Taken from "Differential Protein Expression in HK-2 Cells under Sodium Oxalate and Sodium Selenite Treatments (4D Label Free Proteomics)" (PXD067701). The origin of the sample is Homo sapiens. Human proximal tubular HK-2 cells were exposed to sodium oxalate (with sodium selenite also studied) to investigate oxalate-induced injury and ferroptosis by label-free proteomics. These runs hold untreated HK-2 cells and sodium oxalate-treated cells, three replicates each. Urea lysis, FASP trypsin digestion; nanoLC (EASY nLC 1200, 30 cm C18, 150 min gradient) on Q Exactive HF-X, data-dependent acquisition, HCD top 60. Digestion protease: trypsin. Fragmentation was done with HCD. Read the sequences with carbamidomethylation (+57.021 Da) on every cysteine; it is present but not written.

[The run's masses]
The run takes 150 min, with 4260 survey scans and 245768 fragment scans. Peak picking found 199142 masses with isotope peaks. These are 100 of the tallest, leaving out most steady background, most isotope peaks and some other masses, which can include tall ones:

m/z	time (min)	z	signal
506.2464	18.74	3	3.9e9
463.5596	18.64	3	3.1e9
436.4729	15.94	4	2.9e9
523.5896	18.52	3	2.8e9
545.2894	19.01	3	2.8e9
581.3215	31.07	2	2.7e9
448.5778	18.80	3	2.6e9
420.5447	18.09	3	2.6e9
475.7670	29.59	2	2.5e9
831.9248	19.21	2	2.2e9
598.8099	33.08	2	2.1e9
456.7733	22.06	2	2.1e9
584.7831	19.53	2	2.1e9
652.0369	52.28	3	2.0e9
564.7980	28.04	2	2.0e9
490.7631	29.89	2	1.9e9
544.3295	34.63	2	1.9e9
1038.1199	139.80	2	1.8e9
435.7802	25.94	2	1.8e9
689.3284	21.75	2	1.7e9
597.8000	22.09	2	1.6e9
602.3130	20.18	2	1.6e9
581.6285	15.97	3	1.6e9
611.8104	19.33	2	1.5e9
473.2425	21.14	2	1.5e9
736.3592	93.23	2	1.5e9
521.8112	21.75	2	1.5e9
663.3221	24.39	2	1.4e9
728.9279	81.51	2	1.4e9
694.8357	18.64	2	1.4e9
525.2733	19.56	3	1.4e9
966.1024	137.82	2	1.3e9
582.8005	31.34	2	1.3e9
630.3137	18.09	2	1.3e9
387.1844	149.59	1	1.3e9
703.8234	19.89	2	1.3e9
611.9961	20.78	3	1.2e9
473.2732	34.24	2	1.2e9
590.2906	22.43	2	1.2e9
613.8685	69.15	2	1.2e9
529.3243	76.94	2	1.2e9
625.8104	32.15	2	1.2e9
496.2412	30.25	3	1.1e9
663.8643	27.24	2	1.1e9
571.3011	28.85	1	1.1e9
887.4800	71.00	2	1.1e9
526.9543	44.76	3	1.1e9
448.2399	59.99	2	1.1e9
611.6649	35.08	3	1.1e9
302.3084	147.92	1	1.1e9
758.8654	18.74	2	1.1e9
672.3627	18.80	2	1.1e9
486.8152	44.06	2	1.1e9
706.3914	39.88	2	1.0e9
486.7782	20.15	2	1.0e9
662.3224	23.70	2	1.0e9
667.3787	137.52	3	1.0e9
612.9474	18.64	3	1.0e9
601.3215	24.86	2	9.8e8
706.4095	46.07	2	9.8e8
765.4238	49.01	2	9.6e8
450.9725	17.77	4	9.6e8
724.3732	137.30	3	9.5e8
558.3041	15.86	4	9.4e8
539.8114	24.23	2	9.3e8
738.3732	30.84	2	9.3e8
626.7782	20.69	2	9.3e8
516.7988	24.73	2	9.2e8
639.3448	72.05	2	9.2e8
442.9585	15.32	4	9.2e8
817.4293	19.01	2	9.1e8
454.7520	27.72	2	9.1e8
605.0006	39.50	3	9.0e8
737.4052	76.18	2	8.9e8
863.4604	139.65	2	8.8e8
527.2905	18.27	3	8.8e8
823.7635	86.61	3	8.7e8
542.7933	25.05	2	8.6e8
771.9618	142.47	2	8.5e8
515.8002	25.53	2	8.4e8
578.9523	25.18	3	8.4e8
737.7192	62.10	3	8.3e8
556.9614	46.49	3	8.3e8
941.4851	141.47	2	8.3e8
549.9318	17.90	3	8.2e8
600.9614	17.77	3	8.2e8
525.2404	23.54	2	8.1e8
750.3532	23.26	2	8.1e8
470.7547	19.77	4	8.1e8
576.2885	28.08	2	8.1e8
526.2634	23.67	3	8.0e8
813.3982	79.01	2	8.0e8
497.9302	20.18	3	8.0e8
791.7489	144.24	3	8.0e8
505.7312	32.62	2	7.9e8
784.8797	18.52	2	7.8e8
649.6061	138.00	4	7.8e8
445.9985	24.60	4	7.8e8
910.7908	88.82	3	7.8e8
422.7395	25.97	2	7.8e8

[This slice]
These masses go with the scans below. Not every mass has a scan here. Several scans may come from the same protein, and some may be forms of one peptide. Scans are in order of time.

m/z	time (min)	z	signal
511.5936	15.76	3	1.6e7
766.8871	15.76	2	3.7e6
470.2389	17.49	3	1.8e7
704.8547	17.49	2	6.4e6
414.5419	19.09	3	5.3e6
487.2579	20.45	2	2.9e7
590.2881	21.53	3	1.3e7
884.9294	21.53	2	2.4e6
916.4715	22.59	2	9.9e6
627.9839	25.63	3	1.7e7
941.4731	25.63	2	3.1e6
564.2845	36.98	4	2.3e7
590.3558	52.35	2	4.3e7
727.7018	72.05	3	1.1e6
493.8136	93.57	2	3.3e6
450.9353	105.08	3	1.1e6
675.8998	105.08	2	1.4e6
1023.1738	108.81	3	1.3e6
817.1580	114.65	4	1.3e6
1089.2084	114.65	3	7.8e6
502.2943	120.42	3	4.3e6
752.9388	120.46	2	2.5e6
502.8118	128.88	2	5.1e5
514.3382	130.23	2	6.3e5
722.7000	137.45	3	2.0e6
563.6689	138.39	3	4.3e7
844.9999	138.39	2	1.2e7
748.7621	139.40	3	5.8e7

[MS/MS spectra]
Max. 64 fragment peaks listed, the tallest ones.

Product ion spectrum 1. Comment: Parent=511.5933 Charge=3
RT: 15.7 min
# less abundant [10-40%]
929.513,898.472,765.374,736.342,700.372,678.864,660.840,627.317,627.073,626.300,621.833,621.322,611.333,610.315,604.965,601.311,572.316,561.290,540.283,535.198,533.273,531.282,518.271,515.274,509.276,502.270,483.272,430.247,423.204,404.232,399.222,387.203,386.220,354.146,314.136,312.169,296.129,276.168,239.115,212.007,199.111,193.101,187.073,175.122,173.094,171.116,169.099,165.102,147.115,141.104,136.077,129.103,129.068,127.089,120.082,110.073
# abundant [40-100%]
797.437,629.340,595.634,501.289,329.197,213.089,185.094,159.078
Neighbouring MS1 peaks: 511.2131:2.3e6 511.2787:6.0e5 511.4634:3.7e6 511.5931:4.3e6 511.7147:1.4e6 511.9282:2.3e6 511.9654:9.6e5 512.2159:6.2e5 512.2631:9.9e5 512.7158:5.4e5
Leading candidate: DPTPSHTPAGAATPGR
Confidence in the match: confident
Annotated peaks: 110.073 [immonium H] | 129.068 [internal AG] | 141.104 [internal PA-CO] | 165.102 [y3++] | 169.099 [internal PA] | 171.116 [internal PT-CO] | 173.094 [internal AT] | 175.122 [y1] | 185.094 [a2] | 199.111 [internal PT] | 213.089 [b2] | 239.115 [internal HT] | 296.129 [b3-H2O] | 312.169 [y3-NH3] | 314.136 [b3] | 329.197 [y3] | 399.222 [y9++] | 423.204 [internal TPSH] | 430.247 [y4] | 483.272 [y5-H2O] | 501.289 [y5] | 509.276 [y11-H2O++] | 518.271 [y11++] | 572.316 [y6] | 601.311 [y13-H2O++] | 610.315 [y13++] | 611.333 [y7-H2O] | 629.340 [y7] | 660.840 [y14++] | 700.372 [y8] | 736.342 [b7] | 797.437 [y9] | 898.472 [y10]

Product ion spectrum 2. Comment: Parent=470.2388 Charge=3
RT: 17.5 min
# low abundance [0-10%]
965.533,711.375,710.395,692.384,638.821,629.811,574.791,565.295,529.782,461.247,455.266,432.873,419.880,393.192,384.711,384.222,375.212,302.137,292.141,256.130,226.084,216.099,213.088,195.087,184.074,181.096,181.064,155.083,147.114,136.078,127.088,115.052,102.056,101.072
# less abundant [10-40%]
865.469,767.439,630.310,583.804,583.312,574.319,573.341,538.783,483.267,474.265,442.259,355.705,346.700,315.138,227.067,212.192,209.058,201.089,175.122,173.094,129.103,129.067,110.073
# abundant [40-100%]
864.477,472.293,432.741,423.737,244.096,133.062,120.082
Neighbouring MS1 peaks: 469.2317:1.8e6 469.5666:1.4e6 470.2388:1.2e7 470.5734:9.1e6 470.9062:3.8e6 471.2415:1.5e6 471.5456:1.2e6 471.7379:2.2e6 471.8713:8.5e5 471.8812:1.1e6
Leading candidate: DQAETPGHTPSLR
Confidence in the match: confident
Annotated peaks: 101.072 [immonium Q] | 102.056 [immonium E] | 110.073 [immonium H] | 127.088 [internal PG-CO] | 155.083 [internal PG] | 173.094 [internal AE-CO] | 175.122 [y1] | 201.089 [internal AE] | 216.099 [a2] | 226.084 [b2-H2O] | 227.067 [b2-NH3] | 244.096 [b2] | 256.130 [internal TPG] | 292.141 [internal PGH] | 302.137 [internal AET] | 315.138 [b3] | 346.700 [y6-H2O++] | 355.705 [y6++] | 375.212 [y7-H2O++] | 393.192 [internal TPGH] | 423.737 [y8-H2O++] | 432.741 [y8++] | 455.266 [y4-NH3] | 472.293 [y4] | 474.265 [y9-H2O++] | 483.267 [y9++] | 538.783 [y10-H2O++] | 573.341 [y5] | 574.791 [y11-NH3++] | 583.312 [y11++] | 638.821 [y12-NH3++] | 692.384 [y6-H2O] | 710.395 [y6] | 864.477 [y8] | 965.533 [y9]

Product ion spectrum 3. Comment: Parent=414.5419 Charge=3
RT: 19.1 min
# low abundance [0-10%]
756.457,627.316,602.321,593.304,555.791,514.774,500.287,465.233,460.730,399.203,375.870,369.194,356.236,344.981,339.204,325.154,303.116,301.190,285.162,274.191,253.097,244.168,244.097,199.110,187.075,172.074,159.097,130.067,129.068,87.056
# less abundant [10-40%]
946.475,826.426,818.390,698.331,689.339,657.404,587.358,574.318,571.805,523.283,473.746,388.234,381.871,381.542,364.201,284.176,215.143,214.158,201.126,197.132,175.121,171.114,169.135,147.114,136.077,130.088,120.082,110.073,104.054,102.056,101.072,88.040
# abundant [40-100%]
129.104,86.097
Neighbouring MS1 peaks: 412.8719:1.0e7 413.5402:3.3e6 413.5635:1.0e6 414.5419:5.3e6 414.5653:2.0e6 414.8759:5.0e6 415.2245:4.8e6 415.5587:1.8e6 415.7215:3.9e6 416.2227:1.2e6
Leading candidate: MGNLGAADIDHK
Confidence in the match: fairly confident
Annotated peaks: 86.097 [immonium L/I] | 87.056 [immonium N] | 88.040 [immonium D] | 104.054 [immonium M] | 110.073 [immonium H] | 129.104 [y1-H2O] | 130.088 [y1-NH3] | 147.114 [y1] | 284.176 [y2] | 285.162 [internal GNL] | 303.116 [b3] | 399.203 [y3] | 555.791 [y11++] | 627.316 [y5] | 826.426 [y8]

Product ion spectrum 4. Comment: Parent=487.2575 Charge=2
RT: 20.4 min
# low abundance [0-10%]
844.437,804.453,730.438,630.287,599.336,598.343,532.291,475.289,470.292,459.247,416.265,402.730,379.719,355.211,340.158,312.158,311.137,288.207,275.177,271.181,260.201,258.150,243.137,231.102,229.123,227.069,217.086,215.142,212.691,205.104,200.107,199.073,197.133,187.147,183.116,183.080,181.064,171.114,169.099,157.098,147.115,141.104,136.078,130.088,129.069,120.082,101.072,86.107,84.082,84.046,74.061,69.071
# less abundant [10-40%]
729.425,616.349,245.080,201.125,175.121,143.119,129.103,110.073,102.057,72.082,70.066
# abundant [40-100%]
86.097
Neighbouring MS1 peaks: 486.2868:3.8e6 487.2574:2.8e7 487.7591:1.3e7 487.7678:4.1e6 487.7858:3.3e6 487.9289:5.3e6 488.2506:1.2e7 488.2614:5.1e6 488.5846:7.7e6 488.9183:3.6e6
Leading candidate: EDIEAQIR
Confidence in the match: confident
Annotated peaks: 84.046 [immonium E-H2O] | 86.097 [immonium L/I] | 101.072 [immonium Q] | 102.057 [a1] | 175.121 [y1] | 200.107 [internal AQ] | 201.125 [internal DI-CO] | 215.142 [internal IE-CO] | 217.086 [a2] | 227.069 [b2-H2O] | 229.123 [internal DI] | 243.137 [internal IE] | 245.080 [b2] | 271.181 [y2-NH3] | 288.207 [y2] | 340.158 [b3-H2O] | 416.265 [y3] | 598.343 [y5-H2O] | 616.349 [y5] | 729.425 [y6]

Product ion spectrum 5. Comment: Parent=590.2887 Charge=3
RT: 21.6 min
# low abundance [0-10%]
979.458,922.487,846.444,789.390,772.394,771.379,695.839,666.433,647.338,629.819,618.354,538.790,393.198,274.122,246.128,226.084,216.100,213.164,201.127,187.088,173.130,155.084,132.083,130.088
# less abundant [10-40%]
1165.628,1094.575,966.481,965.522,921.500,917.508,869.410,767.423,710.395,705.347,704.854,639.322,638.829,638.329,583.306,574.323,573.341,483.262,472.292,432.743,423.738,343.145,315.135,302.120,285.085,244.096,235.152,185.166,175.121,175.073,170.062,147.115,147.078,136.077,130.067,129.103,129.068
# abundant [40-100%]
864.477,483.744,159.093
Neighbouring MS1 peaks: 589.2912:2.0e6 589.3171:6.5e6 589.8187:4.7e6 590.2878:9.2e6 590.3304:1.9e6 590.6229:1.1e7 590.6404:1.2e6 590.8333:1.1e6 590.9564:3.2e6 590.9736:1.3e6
Compared with scan 2, this peptide measures about 360.15 Da heavier. The peaks in common include scan 2's y4, y5, y6, y8, y8++, y9, y9++ and y11++.
Leading candidate: SSWDQAETPGHTPSLR
Confidence in the match: confident
Annotated peaks: 147.078 [a2] | 155.084 [internal PG] | 159.093 [immonium W] | 173.130 [internal SL-CO] | 175.073 [b2] | 175.121 [y1] | 201.127 [internal SL] | 216.100 [internal DQ-CO] | 244.096 [internal DQ] | 246.128 [internal SW-CO] | 274.122 [internal SW] | 315.135 [internal DQA] | 343.145 [b3-H2O] | 423.738 [y8-H2O++] | 432.743 [y8++] | 472.292 [y4] | 483.262 [y9++] | 538.790 [y10-H2O++] | 573.341 [y5] | 583.306 [y11++] | 638.329 [y12-H2O++] | 638.829 [y12-NH3++] | 647.338 [y12++] | 695.839 [y13-H2O++] | 704.854 [y13++] | 710.395 [y6] | 767.423 [y7] | 864.477 [y8] | 965.522 [y9] | 1094.575 [y10]

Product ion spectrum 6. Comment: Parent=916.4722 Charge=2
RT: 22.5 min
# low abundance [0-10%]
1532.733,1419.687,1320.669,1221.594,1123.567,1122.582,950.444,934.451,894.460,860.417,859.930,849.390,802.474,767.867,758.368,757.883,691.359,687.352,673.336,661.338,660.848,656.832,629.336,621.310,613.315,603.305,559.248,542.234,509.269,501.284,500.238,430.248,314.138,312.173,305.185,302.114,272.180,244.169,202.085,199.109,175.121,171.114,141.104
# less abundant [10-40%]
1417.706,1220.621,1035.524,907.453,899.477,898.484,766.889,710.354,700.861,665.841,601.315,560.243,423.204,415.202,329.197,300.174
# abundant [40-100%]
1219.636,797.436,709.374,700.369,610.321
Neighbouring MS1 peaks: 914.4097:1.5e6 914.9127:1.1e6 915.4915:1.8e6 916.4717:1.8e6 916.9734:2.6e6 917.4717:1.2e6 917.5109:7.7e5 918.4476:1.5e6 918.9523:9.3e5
Against scan 1, the neutral mass is about 299.17 Da heavier. Shared peaks include scan 1's y4, y5, y7, y8, y9, y10, y13++ and y14++. Shifted by that mass: that scan's b3 to 613.315 (b5 here).
Leading candidate: IWDPTPSHTPAGAATPGR
Confidence in the match: confident
Annotated peaks: 171.114 [internal PT-CO] | 175.121 [y1] | 199.109 [internal PT] | 272.180 [a2] | 300.174 [b2] | 312.173 [y3-NH3] | 314.138 [internal DPT] | 329.197 [y3] | 415.202 [b3] | 423.204 [internal TPSH] | 430.248 [y4] | 501.284 [y5] | 509.269 [y11-H2O++] | 601.315 [y13-H2O++] | 610.321 [y13++] | 613.315 [b5] | 621.310 [internal PTPSHT] | 629.336 [y7] | 660.848 [y14++] | 700.369 [y8] | 700.861 [y15-NH3++] | 709.374 [y15++] | 710.354 [b6] | 757.883 [y16-H2O++] | 758.368 [y16-NH3++] | 766.889 [y16++] | 797.436 [y9] | 859.930 [y17++] | 898.484 [y10] | 907.453 [p-H2O++] | 934.451 [b8] | 1035.524 [y11] | 1122.582 [y12] | 1219.636 [y13] | 1320.669 [y14] | 1417.706 [y15] | 1532.733 [y16]

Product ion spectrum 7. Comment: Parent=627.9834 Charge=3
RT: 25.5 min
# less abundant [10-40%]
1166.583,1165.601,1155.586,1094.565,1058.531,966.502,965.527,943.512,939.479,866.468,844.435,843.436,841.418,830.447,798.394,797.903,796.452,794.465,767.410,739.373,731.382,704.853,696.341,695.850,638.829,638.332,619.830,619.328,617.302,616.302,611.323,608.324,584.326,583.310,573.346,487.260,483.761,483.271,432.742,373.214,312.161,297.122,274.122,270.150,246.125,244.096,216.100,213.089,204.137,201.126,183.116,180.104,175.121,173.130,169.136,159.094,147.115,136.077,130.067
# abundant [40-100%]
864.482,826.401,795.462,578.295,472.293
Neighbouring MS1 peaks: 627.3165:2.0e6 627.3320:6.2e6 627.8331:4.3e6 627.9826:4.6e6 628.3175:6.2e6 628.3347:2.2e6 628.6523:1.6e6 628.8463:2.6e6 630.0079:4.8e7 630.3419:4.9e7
Against scan 5, this peptide measures about 113.08 Da heavier. The peaks in common include that scan's y5, y8, y8++, y9, y9++, y10, y11++ and y13++.
Leading candidate: LSSWDQAETPGHTPSLR
Confidence in the match: confident
Annotated peaks: 159.094 [immonium W] | 173.130 [a2] | 175.121 [y1] | 183.116 [b2-H2O] | 201.126 [b2] | 216.100 [internal DQ-CO] | 244.096 [internal DQ] | 246.125 [internal SW-CO] | 270.150 [b3-H2O] | 274.122 [internal SW] | 432.742 [y8++] | 472.293 [y4] | 483.271 [y9++] | 573.346 [y5] | 583.310 [y11++] | 638.332 [y12-H2O++] | 638.829 [y12-NH3++] | 695.850 [y13-H2O++] | 696.341 [y13-NH3++] | 704.853 [y13++] | 797.903 [y14++] | 841.418 [y15++] | 864.482 [y8] | 965.527 [y9] | 1094.565 [y10] | 1165.601 [y11]

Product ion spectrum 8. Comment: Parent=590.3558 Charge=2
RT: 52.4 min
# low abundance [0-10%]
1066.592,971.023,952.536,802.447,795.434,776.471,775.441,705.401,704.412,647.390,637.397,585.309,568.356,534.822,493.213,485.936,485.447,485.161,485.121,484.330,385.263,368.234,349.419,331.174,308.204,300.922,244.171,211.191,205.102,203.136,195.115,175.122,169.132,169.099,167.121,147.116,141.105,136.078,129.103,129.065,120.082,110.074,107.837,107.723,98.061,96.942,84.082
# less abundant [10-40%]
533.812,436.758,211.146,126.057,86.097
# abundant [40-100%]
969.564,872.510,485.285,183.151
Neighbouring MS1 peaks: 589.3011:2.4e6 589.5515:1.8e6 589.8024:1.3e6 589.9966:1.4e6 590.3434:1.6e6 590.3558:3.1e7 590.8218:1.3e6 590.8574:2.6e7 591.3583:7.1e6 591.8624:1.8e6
Leading candidate: LPPPAGYVPIR
Confidence in the match: confident
Annotated peaks: 86.097 [immonium L/I] | 136.078 [immonium Y] | 141.105 [internal PA-CO] | 167.121 [internal PP-CO] | 169.099 [internal PA] | 175.122 [y1] | 183.151 [a2] | 195.115 [internal PP] | 211.146 [b2] | 308.204 [b3] | 368.234 [y3-NH3] | 385.263 [y3] | 436.758 [y8++] | 484.330 [y4] | 485.285 [y9++] | 533.812 [y10++] | 585.309 [internal PPAGYV] | 647.390 [y5] | 704.412 [y6] | 775.441 [y7] | 795.434 [b8] | 872.510 [y8] | 952.536 [y9-NH3] | 969.564 [y9] | 1066.592 [y10]

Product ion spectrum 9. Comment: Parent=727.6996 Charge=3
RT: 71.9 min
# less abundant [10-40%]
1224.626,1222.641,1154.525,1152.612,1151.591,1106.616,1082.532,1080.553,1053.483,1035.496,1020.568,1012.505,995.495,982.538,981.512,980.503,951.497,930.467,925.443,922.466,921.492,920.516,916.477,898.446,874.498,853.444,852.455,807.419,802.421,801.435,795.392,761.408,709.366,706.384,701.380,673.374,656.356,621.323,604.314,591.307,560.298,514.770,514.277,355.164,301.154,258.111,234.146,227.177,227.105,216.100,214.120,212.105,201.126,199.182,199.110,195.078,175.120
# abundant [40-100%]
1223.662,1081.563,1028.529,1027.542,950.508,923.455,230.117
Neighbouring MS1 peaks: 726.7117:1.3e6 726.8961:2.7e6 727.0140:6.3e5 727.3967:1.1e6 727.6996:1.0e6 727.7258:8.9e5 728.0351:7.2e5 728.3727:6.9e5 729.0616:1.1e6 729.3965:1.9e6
Leading candidate: TPTPGHIMSMTPEQLQAWR
Confidence in the match: fairly confident
Annotated peaks: 175.120 [y1] | 199.110 [b2] | 514.277 [y8++] | 560.298 [y4] | 656.356 [y5-NH3] | 673.374 [y5] | 801.435 [y6] | 930.467 [y7] | 1027.542 [y8] | 1053.483 [b10] | 1154.525 [b11]

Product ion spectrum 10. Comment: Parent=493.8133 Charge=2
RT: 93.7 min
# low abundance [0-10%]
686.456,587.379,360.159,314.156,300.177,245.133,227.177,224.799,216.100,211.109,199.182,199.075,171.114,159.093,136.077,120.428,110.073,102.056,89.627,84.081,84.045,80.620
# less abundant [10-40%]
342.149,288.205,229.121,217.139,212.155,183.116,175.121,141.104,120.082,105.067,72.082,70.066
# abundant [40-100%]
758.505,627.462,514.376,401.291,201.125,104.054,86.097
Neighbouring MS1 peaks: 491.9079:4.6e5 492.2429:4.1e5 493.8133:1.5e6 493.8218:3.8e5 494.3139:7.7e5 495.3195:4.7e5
Leading candidate: EVMLILIR
Confidence in the match: fairly confident
Annotated peaks: 72.082 [immonium V] | 84.045 [immonium E-H2O] | 86.097 [immonium L/I] | 102.056 [a1] | 104.054 [immonium M] | 175.121 [y1] | 199.182 [internal LI-CO] | 201.125 [a2] | 211.109 [b2-H2O] | 217.139 [internal ML-CO] | 227.177 [internal LI] | 229.121 [b2] | 245.133 [internal ML] | 288.205 [y2] | 342.149 [b3-H2O] | 360.159 [b3] | 401.291 [y3] | 514.376 [y4] | 627.462 [y5] | 758.505 [y6]

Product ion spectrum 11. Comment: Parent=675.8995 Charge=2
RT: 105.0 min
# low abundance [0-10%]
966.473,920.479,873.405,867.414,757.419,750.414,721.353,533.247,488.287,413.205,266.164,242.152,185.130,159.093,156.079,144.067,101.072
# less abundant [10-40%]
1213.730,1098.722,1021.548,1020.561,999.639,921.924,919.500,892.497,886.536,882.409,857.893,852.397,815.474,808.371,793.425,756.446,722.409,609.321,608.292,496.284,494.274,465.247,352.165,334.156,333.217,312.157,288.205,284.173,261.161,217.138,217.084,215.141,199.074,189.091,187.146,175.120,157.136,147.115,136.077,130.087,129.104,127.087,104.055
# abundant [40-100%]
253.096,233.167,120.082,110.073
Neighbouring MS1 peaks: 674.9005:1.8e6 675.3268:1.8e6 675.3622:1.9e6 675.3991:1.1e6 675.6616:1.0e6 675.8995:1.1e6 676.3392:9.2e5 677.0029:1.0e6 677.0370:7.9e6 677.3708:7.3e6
Leading candidate: HDVLATLLNNLK
Confidence in the match: confident
Annotated peaks: 110.073 [immonium H] | 129.104 [y1-H2O] | 130.087 [y1-NH3] | 147.115 [y1] | 253.096 [b2] | 334.156 [b3-H2O] | 352.165 [b3] | 465.247 [b4] | 488.287 [y4] | 750.414 [b7] | 886.536 [y8] | 999.639 [y9] | 1213.730 [y11]

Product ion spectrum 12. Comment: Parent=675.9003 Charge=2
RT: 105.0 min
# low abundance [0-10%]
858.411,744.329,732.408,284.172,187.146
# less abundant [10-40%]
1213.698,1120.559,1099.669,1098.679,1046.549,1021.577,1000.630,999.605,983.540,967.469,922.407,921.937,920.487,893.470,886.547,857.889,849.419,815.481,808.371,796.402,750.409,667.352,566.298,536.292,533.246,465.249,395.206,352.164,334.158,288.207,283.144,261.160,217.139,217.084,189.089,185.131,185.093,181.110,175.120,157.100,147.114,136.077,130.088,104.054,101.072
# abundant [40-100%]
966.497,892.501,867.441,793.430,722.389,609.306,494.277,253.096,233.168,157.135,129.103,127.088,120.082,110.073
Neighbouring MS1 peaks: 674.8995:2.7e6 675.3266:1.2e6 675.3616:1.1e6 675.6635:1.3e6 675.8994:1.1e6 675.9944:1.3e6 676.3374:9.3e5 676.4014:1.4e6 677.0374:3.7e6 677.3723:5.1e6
The same precursor as scan 11 and at about the same time. Recurring here: that scan's b2, b3, b4, b7, y1 and y8.
Leading candidate: HDVLATLLNNLK
Confidence in the match: confident
Annotated peaks: 110.073 [immonium H] | 129.103 [y1-H2O] | 130.088 [y1-NH3] | 147.114 [y1] | 253.096 [b2] | 334.158 [b3-H2O] | 352.164 [b3] | 465.249 [b4] | 536.292 [b5] | 732.408 [b7-H2O] | 750.409 [b7] | 886.547 [y8] | 999.605 [y9] | 1098.679 [y10] | 1213.698 [y11]

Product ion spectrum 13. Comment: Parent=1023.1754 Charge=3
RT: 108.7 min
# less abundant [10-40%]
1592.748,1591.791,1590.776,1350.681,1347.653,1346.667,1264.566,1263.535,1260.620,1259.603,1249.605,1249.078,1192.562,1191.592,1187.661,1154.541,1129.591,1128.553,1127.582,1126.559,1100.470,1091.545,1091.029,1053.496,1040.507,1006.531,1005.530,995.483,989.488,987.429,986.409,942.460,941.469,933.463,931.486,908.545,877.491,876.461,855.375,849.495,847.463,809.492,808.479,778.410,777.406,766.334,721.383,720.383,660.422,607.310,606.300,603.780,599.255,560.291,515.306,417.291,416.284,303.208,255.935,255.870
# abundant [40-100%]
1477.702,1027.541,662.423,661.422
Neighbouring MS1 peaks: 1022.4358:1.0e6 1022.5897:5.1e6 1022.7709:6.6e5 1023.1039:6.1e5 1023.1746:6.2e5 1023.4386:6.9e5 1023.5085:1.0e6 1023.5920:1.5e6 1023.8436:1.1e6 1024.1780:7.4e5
Leading candidate: IGTPAMNMATPTPGHIMSMTPEQLQAWR
Confidence in the match: fairly confident
Annotated peaks: 560.291 [y4] | 941.469 [y16++] | 1027.541 [y8] | 1040.507 [y18++] | 1091.029 [y19++] | 1126.559 [y20++] | 1249.078 [y22++] | 1259.603 [y10] | 1346.667 [y11] | 1477.702 [b15] | 1590.776 [b16] | 1591.791 [b16 M+1]

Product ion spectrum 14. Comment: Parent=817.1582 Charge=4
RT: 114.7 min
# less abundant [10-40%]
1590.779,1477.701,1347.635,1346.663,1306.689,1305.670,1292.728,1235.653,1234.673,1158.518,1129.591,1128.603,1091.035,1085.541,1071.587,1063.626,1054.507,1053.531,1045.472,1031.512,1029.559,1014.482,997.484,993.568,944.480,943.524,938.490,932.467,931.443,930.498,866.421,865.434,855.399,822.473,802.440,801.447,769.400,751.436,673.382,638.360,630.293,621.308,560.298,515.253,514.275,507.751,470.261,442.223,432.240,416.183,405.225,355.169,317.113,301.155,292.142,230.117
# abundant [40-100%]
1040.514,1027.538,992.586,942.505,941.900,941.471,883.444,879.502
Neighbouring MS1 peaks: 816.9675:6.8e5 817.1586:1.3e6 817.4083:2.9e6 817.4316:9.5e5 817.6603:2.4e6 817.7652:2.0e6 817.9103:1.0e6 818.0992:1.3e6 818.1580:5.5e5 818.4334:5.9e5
Against scan 13, this peptide measures about 198.10 Da heavier. Recurring here: scan 13's y4, y8, y11, y16++, y18++ and y19++.
Leading candidate: TPIGTPAMNMATPTPGHIMSMTPEQLQAWR
Confidence in the match: confident
Annotated peaks: 292.142 [internal PGH] | 405.225 [internal PGHI] | 432.240 [y3] | 470.261 [b5] | 514.275 [y8++] | 560.298 [y4] | 621.308 [y10-H2O++] | 638.360 [b7] | 673.382 [y5] | 769.400 [b8] | 801.447 [y6] | 865.434 [b9-H2O] | 866.421 [b9-NH3] | 883.444 [b9] | 930.498 [y7] | 932.467 [y16-H2O++] | 941.471 [y16++] | 1014.482 [b10] | 1027.538 [y8] | 1031.512 [y18-H2O++] | 1040.514 [y18++] | 1085.541 [b11] | 1091.035 [y19++] | 1128.603 [y9] | 1346.663 [y11] | 1477.701 [y12] | 1590.779 [y13]

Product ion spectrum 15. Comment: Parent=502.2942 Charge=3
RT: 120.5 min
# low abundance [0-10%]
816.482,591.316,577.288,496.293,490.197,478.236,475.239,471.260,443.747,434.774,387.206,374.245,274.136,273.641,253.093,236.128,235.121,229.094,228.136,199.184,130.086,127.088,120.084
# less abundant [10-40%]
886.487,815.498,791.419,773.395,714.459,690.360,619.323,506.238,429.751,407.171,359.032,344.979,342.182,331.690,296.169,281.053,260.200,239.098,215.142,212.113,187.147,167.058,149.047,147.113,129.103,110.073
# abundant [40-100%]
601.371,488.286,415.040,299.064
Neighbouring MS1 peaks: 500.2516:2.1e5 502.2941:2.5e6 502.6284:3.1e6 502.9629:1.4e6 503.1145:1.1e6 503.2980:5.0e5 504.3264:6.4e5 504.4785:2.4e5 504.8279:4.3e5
Relative to scan 12, the neutral mass is about 154.07 Da heavier. The peaks in common include that scan's y1. Moved by the same mass: scan 12's b2 to 407.171 (b4 here), b3 to 506.238 (b5 here), b4 to 619.323 (b6 here), b5 to 690.360 (b7 here).
Leading candidate: GPHDVLATLLNNLK
Confidence in the match: confident
Annotated peaks: 110.073 [immonium H] | 127.088 [a2] | 129.103 [y1-H2O] | 130.086 [y1-NH3] | 147.113 [y1] | 187.147 [internal TL-CO] | 215.142 [internal TL] | 228.136 [internal LN] | 229.094 [internal NN] | 235.121 [internal PH] | 236.128 [y4-NH3++] | 253.093 [internal HD] | 260.200 [y2] | 274.136 [b3-H2O] | 342.182 [internal LNN] | 374.245 [y3] | 387.206 [b8-H2O++] | 407.171 [b4] | 434.774 [y8-H2O++] | 443.747 [b9-H2O++] | 471.260 [y4-NH3] | 488.286 [y4] | 496.293 [p-H2O+++] | 506.238 [b5] | 601.371 [y5] | 619.323 [b6] | 690.360 [b7] | 714.459 [y6] | 773.395 [b8-H2O] | 791.419 [b8] | 815.498 [y7] | 886.487 [b9-H2O]

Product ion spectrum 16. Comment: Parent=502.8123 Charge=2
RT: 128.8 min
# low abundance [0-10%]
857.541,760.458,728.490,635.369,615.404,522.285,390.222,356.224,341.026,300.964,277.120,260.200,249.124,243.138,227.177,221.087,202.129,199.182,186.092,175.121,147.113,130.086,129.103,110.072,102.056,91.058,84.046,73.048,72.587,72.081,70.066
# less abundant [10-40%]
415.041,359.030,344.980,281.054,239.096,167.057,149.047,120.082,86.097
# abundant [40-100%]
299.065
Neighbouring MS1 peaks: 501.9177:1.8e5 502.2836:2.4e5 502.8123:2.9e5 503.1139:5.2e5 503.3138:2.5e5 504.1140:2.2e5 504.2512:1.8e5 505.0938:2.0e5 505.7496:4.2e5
Leading candidate: FELLELLK
Confidence in the match: leaning
Annotated peaks: 84.046 [immonium E-H2O] | 86.097 [immonium L/I] | 102.056 [immonium E] | 120.082 [immonium F] | 129.103 [y1-H2O] | 130.086 [y1-NH3] | 147.113 [y1] | 249.124 [a2] | 260.200 [y2] | 277.120 [b2] | 615.404 [y5] | 728.490 [y6] | 857.541 [y7]

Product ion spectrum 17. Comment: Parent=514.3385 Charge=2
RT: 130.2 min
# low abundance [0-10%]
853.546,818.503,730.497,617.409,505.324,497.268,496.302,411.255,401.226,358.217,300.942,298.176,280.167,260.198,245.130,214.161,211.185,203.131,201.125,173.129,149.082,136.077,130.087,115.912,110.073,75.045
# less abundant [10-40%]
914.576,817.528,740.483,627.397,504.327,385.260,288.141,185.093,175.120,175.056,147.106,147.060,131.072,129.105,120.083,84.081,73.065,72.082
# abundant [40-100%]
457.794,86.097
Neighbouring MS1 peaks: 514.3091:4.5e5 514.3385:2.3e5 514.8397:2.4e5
Leading candidate: IPSLLPFLK
Confidence in the match: leaning
Not ruled out: LPSLIPFIK, doubtful
I/L variants: identical fragment masses.
Annotated peaks for the first candidate: 84.081 [immonium K-NH3] | 86.097 [immonium L/I] | 120.083 [immonium F] | 129.105 [y1-H2O] | 130.087 [y1-NH3] | 173.129 [internal SL-CO] | 185.093 [internal PS] | 201.125 [internal SL] | 245.130 [internal PF] | 260.198 [y2] | 280.167 [b3-H2O] | 298.176 [b3] | 358.217 [internal LPF] | 411.255 [b4] | 457.794 [y8++] | 504.327 [y4] | 505.324 [p-H2O++] | 617.409 [y5] | 730.497 [y6] | 817.528 [y7] | 914.576 [y8]

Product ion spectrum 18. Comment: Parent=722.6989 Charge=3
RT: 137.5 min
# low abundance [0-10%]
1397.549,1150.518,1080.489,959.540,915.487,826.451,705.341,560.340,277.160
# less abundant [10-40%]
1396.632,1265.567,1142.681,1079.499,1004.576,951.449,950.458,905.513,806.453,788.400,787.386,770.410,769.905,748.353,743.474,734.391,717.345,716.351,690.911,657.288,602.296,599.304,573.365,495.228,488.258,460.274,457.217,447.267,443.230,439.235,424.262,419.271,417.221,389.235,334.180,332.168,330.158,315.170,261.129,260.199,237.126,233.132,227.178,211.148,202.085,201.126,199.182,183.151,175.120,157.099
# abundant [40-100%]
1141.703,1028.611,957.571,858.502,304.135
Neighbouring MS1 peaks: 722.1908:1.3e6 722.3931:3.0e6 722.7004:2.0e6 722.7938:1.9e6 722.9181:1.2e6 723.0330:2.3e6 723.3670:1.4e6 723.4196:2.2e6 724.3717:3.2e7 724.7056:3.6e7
Leading candidate: IGYLIPLMDAEYANYYTR
Confidence in the match: fairly confident
Annotated peaks: 175.120 [y1] | 334.180 [b3] | 419.271 [a4] | 439.235 [y3] | 447.267 [b4] | 560.340 [b5] | 602.296 [y4] | 716.351 [y5] | 787.386 [y6] | 950.458 [y7] | 1079.499 [y8] | 1150.518 [y9] | 1265.567 [y10]

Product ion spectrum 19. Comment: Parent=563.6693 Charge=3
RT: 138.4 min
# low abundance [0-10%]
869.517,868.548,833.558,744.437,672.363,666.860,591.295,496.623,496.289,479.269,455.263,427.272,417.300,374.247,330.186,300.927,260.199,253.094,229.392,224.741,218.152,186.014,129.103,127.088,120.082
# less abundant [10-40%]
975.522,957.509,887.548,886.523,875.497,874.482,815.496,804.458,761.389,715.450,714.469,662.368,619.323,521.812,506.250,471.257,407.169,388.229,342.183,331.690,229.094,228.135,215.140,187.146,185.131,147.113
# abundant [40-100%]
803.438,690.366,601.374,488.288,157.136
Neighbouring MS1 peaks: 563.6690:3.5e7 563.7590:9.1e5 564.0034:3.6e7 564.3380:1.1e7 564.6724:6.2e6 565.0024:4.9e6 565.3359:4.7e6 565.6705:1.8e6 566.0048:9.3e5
Against scan 15, the neutral mass is about 184.13 Da heavier. Recurring here: scan 15's y1, y2, y3, y4, y5, y6 and y7. Shifted by that mass: that scan's b4 to 591.295 (b6 here), b5 to 690.366 (b7 here), b6 to 803.438 (b8 here), b7 to 874.482 (b9 here), b8 to 975.522 (b10 here).
Leading candidate: AIGPHDVLATLLNNLK
Confidence in the match: confident
Annotated peaks: 129.103 [y1-H2O] | 147.113 [y1] | 157.136 [a2] | 185.131 [b2] | 187.146 [internal TL-CO] | 215.140 [internal TL] | 228.135 [internal LN] | 229.094 [internal NN] | 253.094 [internal HD] | 260.199 [y2] | 374.247 [y3] | 407.169 [internal GPHD] | 455.263 [internal LLNN] | 471.257 [y4-NH3] | 479.269 [b10-H2O++] | 488.288 [y4] | 591.295 [b6] | 601.374 [y5] | 662.368 [a7] | 672.363 [b7-H2O] | 690.366 [b7] | 714.469 [y6] | 803.438 [b8] | 815.496 [y7] | 869.517 [y8-NH3] | 874.482 [b9] | 886.523 [y8] | 957.509 [b10-H2O] | 975.522 [b10]

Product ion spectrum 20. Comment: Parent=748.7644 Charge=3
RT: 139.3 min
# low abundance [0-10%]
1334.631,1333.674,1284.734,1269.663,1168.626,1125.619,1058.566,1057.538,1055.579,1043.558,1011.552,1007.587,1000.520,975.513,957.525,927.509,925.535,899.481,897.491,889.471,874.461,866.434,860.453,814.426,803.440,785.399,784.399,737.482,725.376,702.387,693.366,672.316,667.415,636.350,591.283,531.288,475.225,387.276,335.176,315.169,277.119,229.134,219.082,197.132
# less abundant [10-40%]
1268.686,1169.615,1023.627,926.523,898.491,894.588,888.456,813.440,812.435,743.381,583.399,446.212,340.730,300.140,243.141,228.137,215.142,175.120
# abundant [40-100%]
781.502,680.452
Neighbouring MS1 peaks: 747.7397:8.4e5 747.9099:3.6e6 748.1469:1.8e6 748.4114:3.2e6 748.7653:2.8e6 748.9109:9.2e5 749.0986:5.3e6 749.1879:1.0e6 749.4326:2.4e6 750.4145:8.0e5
Leading candidate: AIGPHDVLATLLNNLK[Carbamyl]VQER
Confidence in the match: doubtful
Annotated peaks: 175.120 [y1] | 531.288 [y4] | 591.283 [b6] | 702.387 [y5] | 803.440 [b8] | 874.461 [b9] | 898.491 [b17-NH3++] | 957.525 [b10-H2O] | 975.513 [b10] | 1043.558 [y8]

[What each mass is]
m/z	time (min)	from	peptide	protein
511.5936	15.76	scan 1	DPTPSHTPAGAATPGR	SF3B1
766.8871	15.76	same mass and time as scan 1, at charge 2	DPTPSHTPAGAATPGR	SF3B1
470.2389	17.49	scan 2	DQAETPGHTPSLR	SF3B1
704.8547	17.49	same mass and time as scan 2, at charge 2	DQAETPGHTPSLR	SF3B1
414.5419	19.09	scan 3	MGNLGAADIDHK	SF3B1
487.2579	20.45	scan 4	EDIEAQIR	SF3B1
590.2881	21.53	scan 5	SSWDQAETPGHTPSLR	SF3B1
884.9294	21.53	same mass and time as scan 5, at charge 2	SSWDQAETPGHTPSLR	SF3B1
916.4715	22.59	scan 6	IWDPTPSHTPAGAATPGR	SF3B1
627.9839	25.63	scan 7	LSSWDQAETPGHTPSLR	SF3B1
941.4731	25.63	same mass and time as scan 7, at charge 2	LSSWDQAETPGHTPSLR	SF3B1
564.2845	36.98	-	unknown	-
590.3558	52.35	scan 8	LPPPAGYVPIR	SF3B1
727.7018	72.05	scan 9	TPTPGHIMSMTPEQLQAWR	SF3B1
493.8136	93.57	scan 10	EVMLILIR	SF3B1
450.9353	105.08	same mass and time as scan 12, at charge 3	HDVLATLLNNLK	SF3B1
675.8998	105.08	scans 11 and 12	HDVLATLLNNLK	SF3B1
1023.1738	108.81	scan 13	IGTPAMNMATPTPGHIMSMTPEQLQAWR	SF3B1
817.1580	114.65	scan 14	TPIGTPAMNMATPTPGHIMSMTPEQLQAWR	SF3B1
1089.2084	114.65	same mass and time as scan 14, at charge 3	TPIGTPAMNMATPTPGHIMSMTPEQLQAWR	SF3B1
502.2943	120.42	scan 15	GPHDVLATLLNNLK	SF3B1
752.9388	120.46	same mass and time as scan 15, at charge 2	GPHDVLATLLNNLK	SF3B1
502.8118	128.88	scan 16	FELLELLK (uncertain)	SF3B1, if the peptide is right
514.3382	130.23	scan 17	IPSLLPFLK (I or L uncertain)	SF3B1 (or a close relative)
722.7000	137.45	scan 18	IGYLIPLMDAEYANYYTR	SF3B1
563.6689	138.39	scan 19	AIGPHDVLATLLNNLK	SF3B1
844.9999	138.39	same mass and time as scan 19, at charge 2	AIGPHDVLATLLNNLK	SF3B1
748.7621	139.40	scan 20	AIGPHDVLATLLNNLK[Carbamyl]VQER (only a guess)	SF3B1, if the peptide is right

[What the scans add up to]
- Scans 1, 2, 3, 4, 5, 6, 7, 8, 9, 10, 11, 12, 13, 14, 15, 17, 18 and 19: 17 peptides of Splicing factor 3B subunit 1 (SF3B1, O75533). These scans cover residues 9-16, 215-231, 253-270, 358-387, 415-425, 641-649, 750-775, 876-887 and 1087-1102 of its 1304 residues. 1 of the peptides could also come from a close relative. Scans 16 and 20 may belong here too.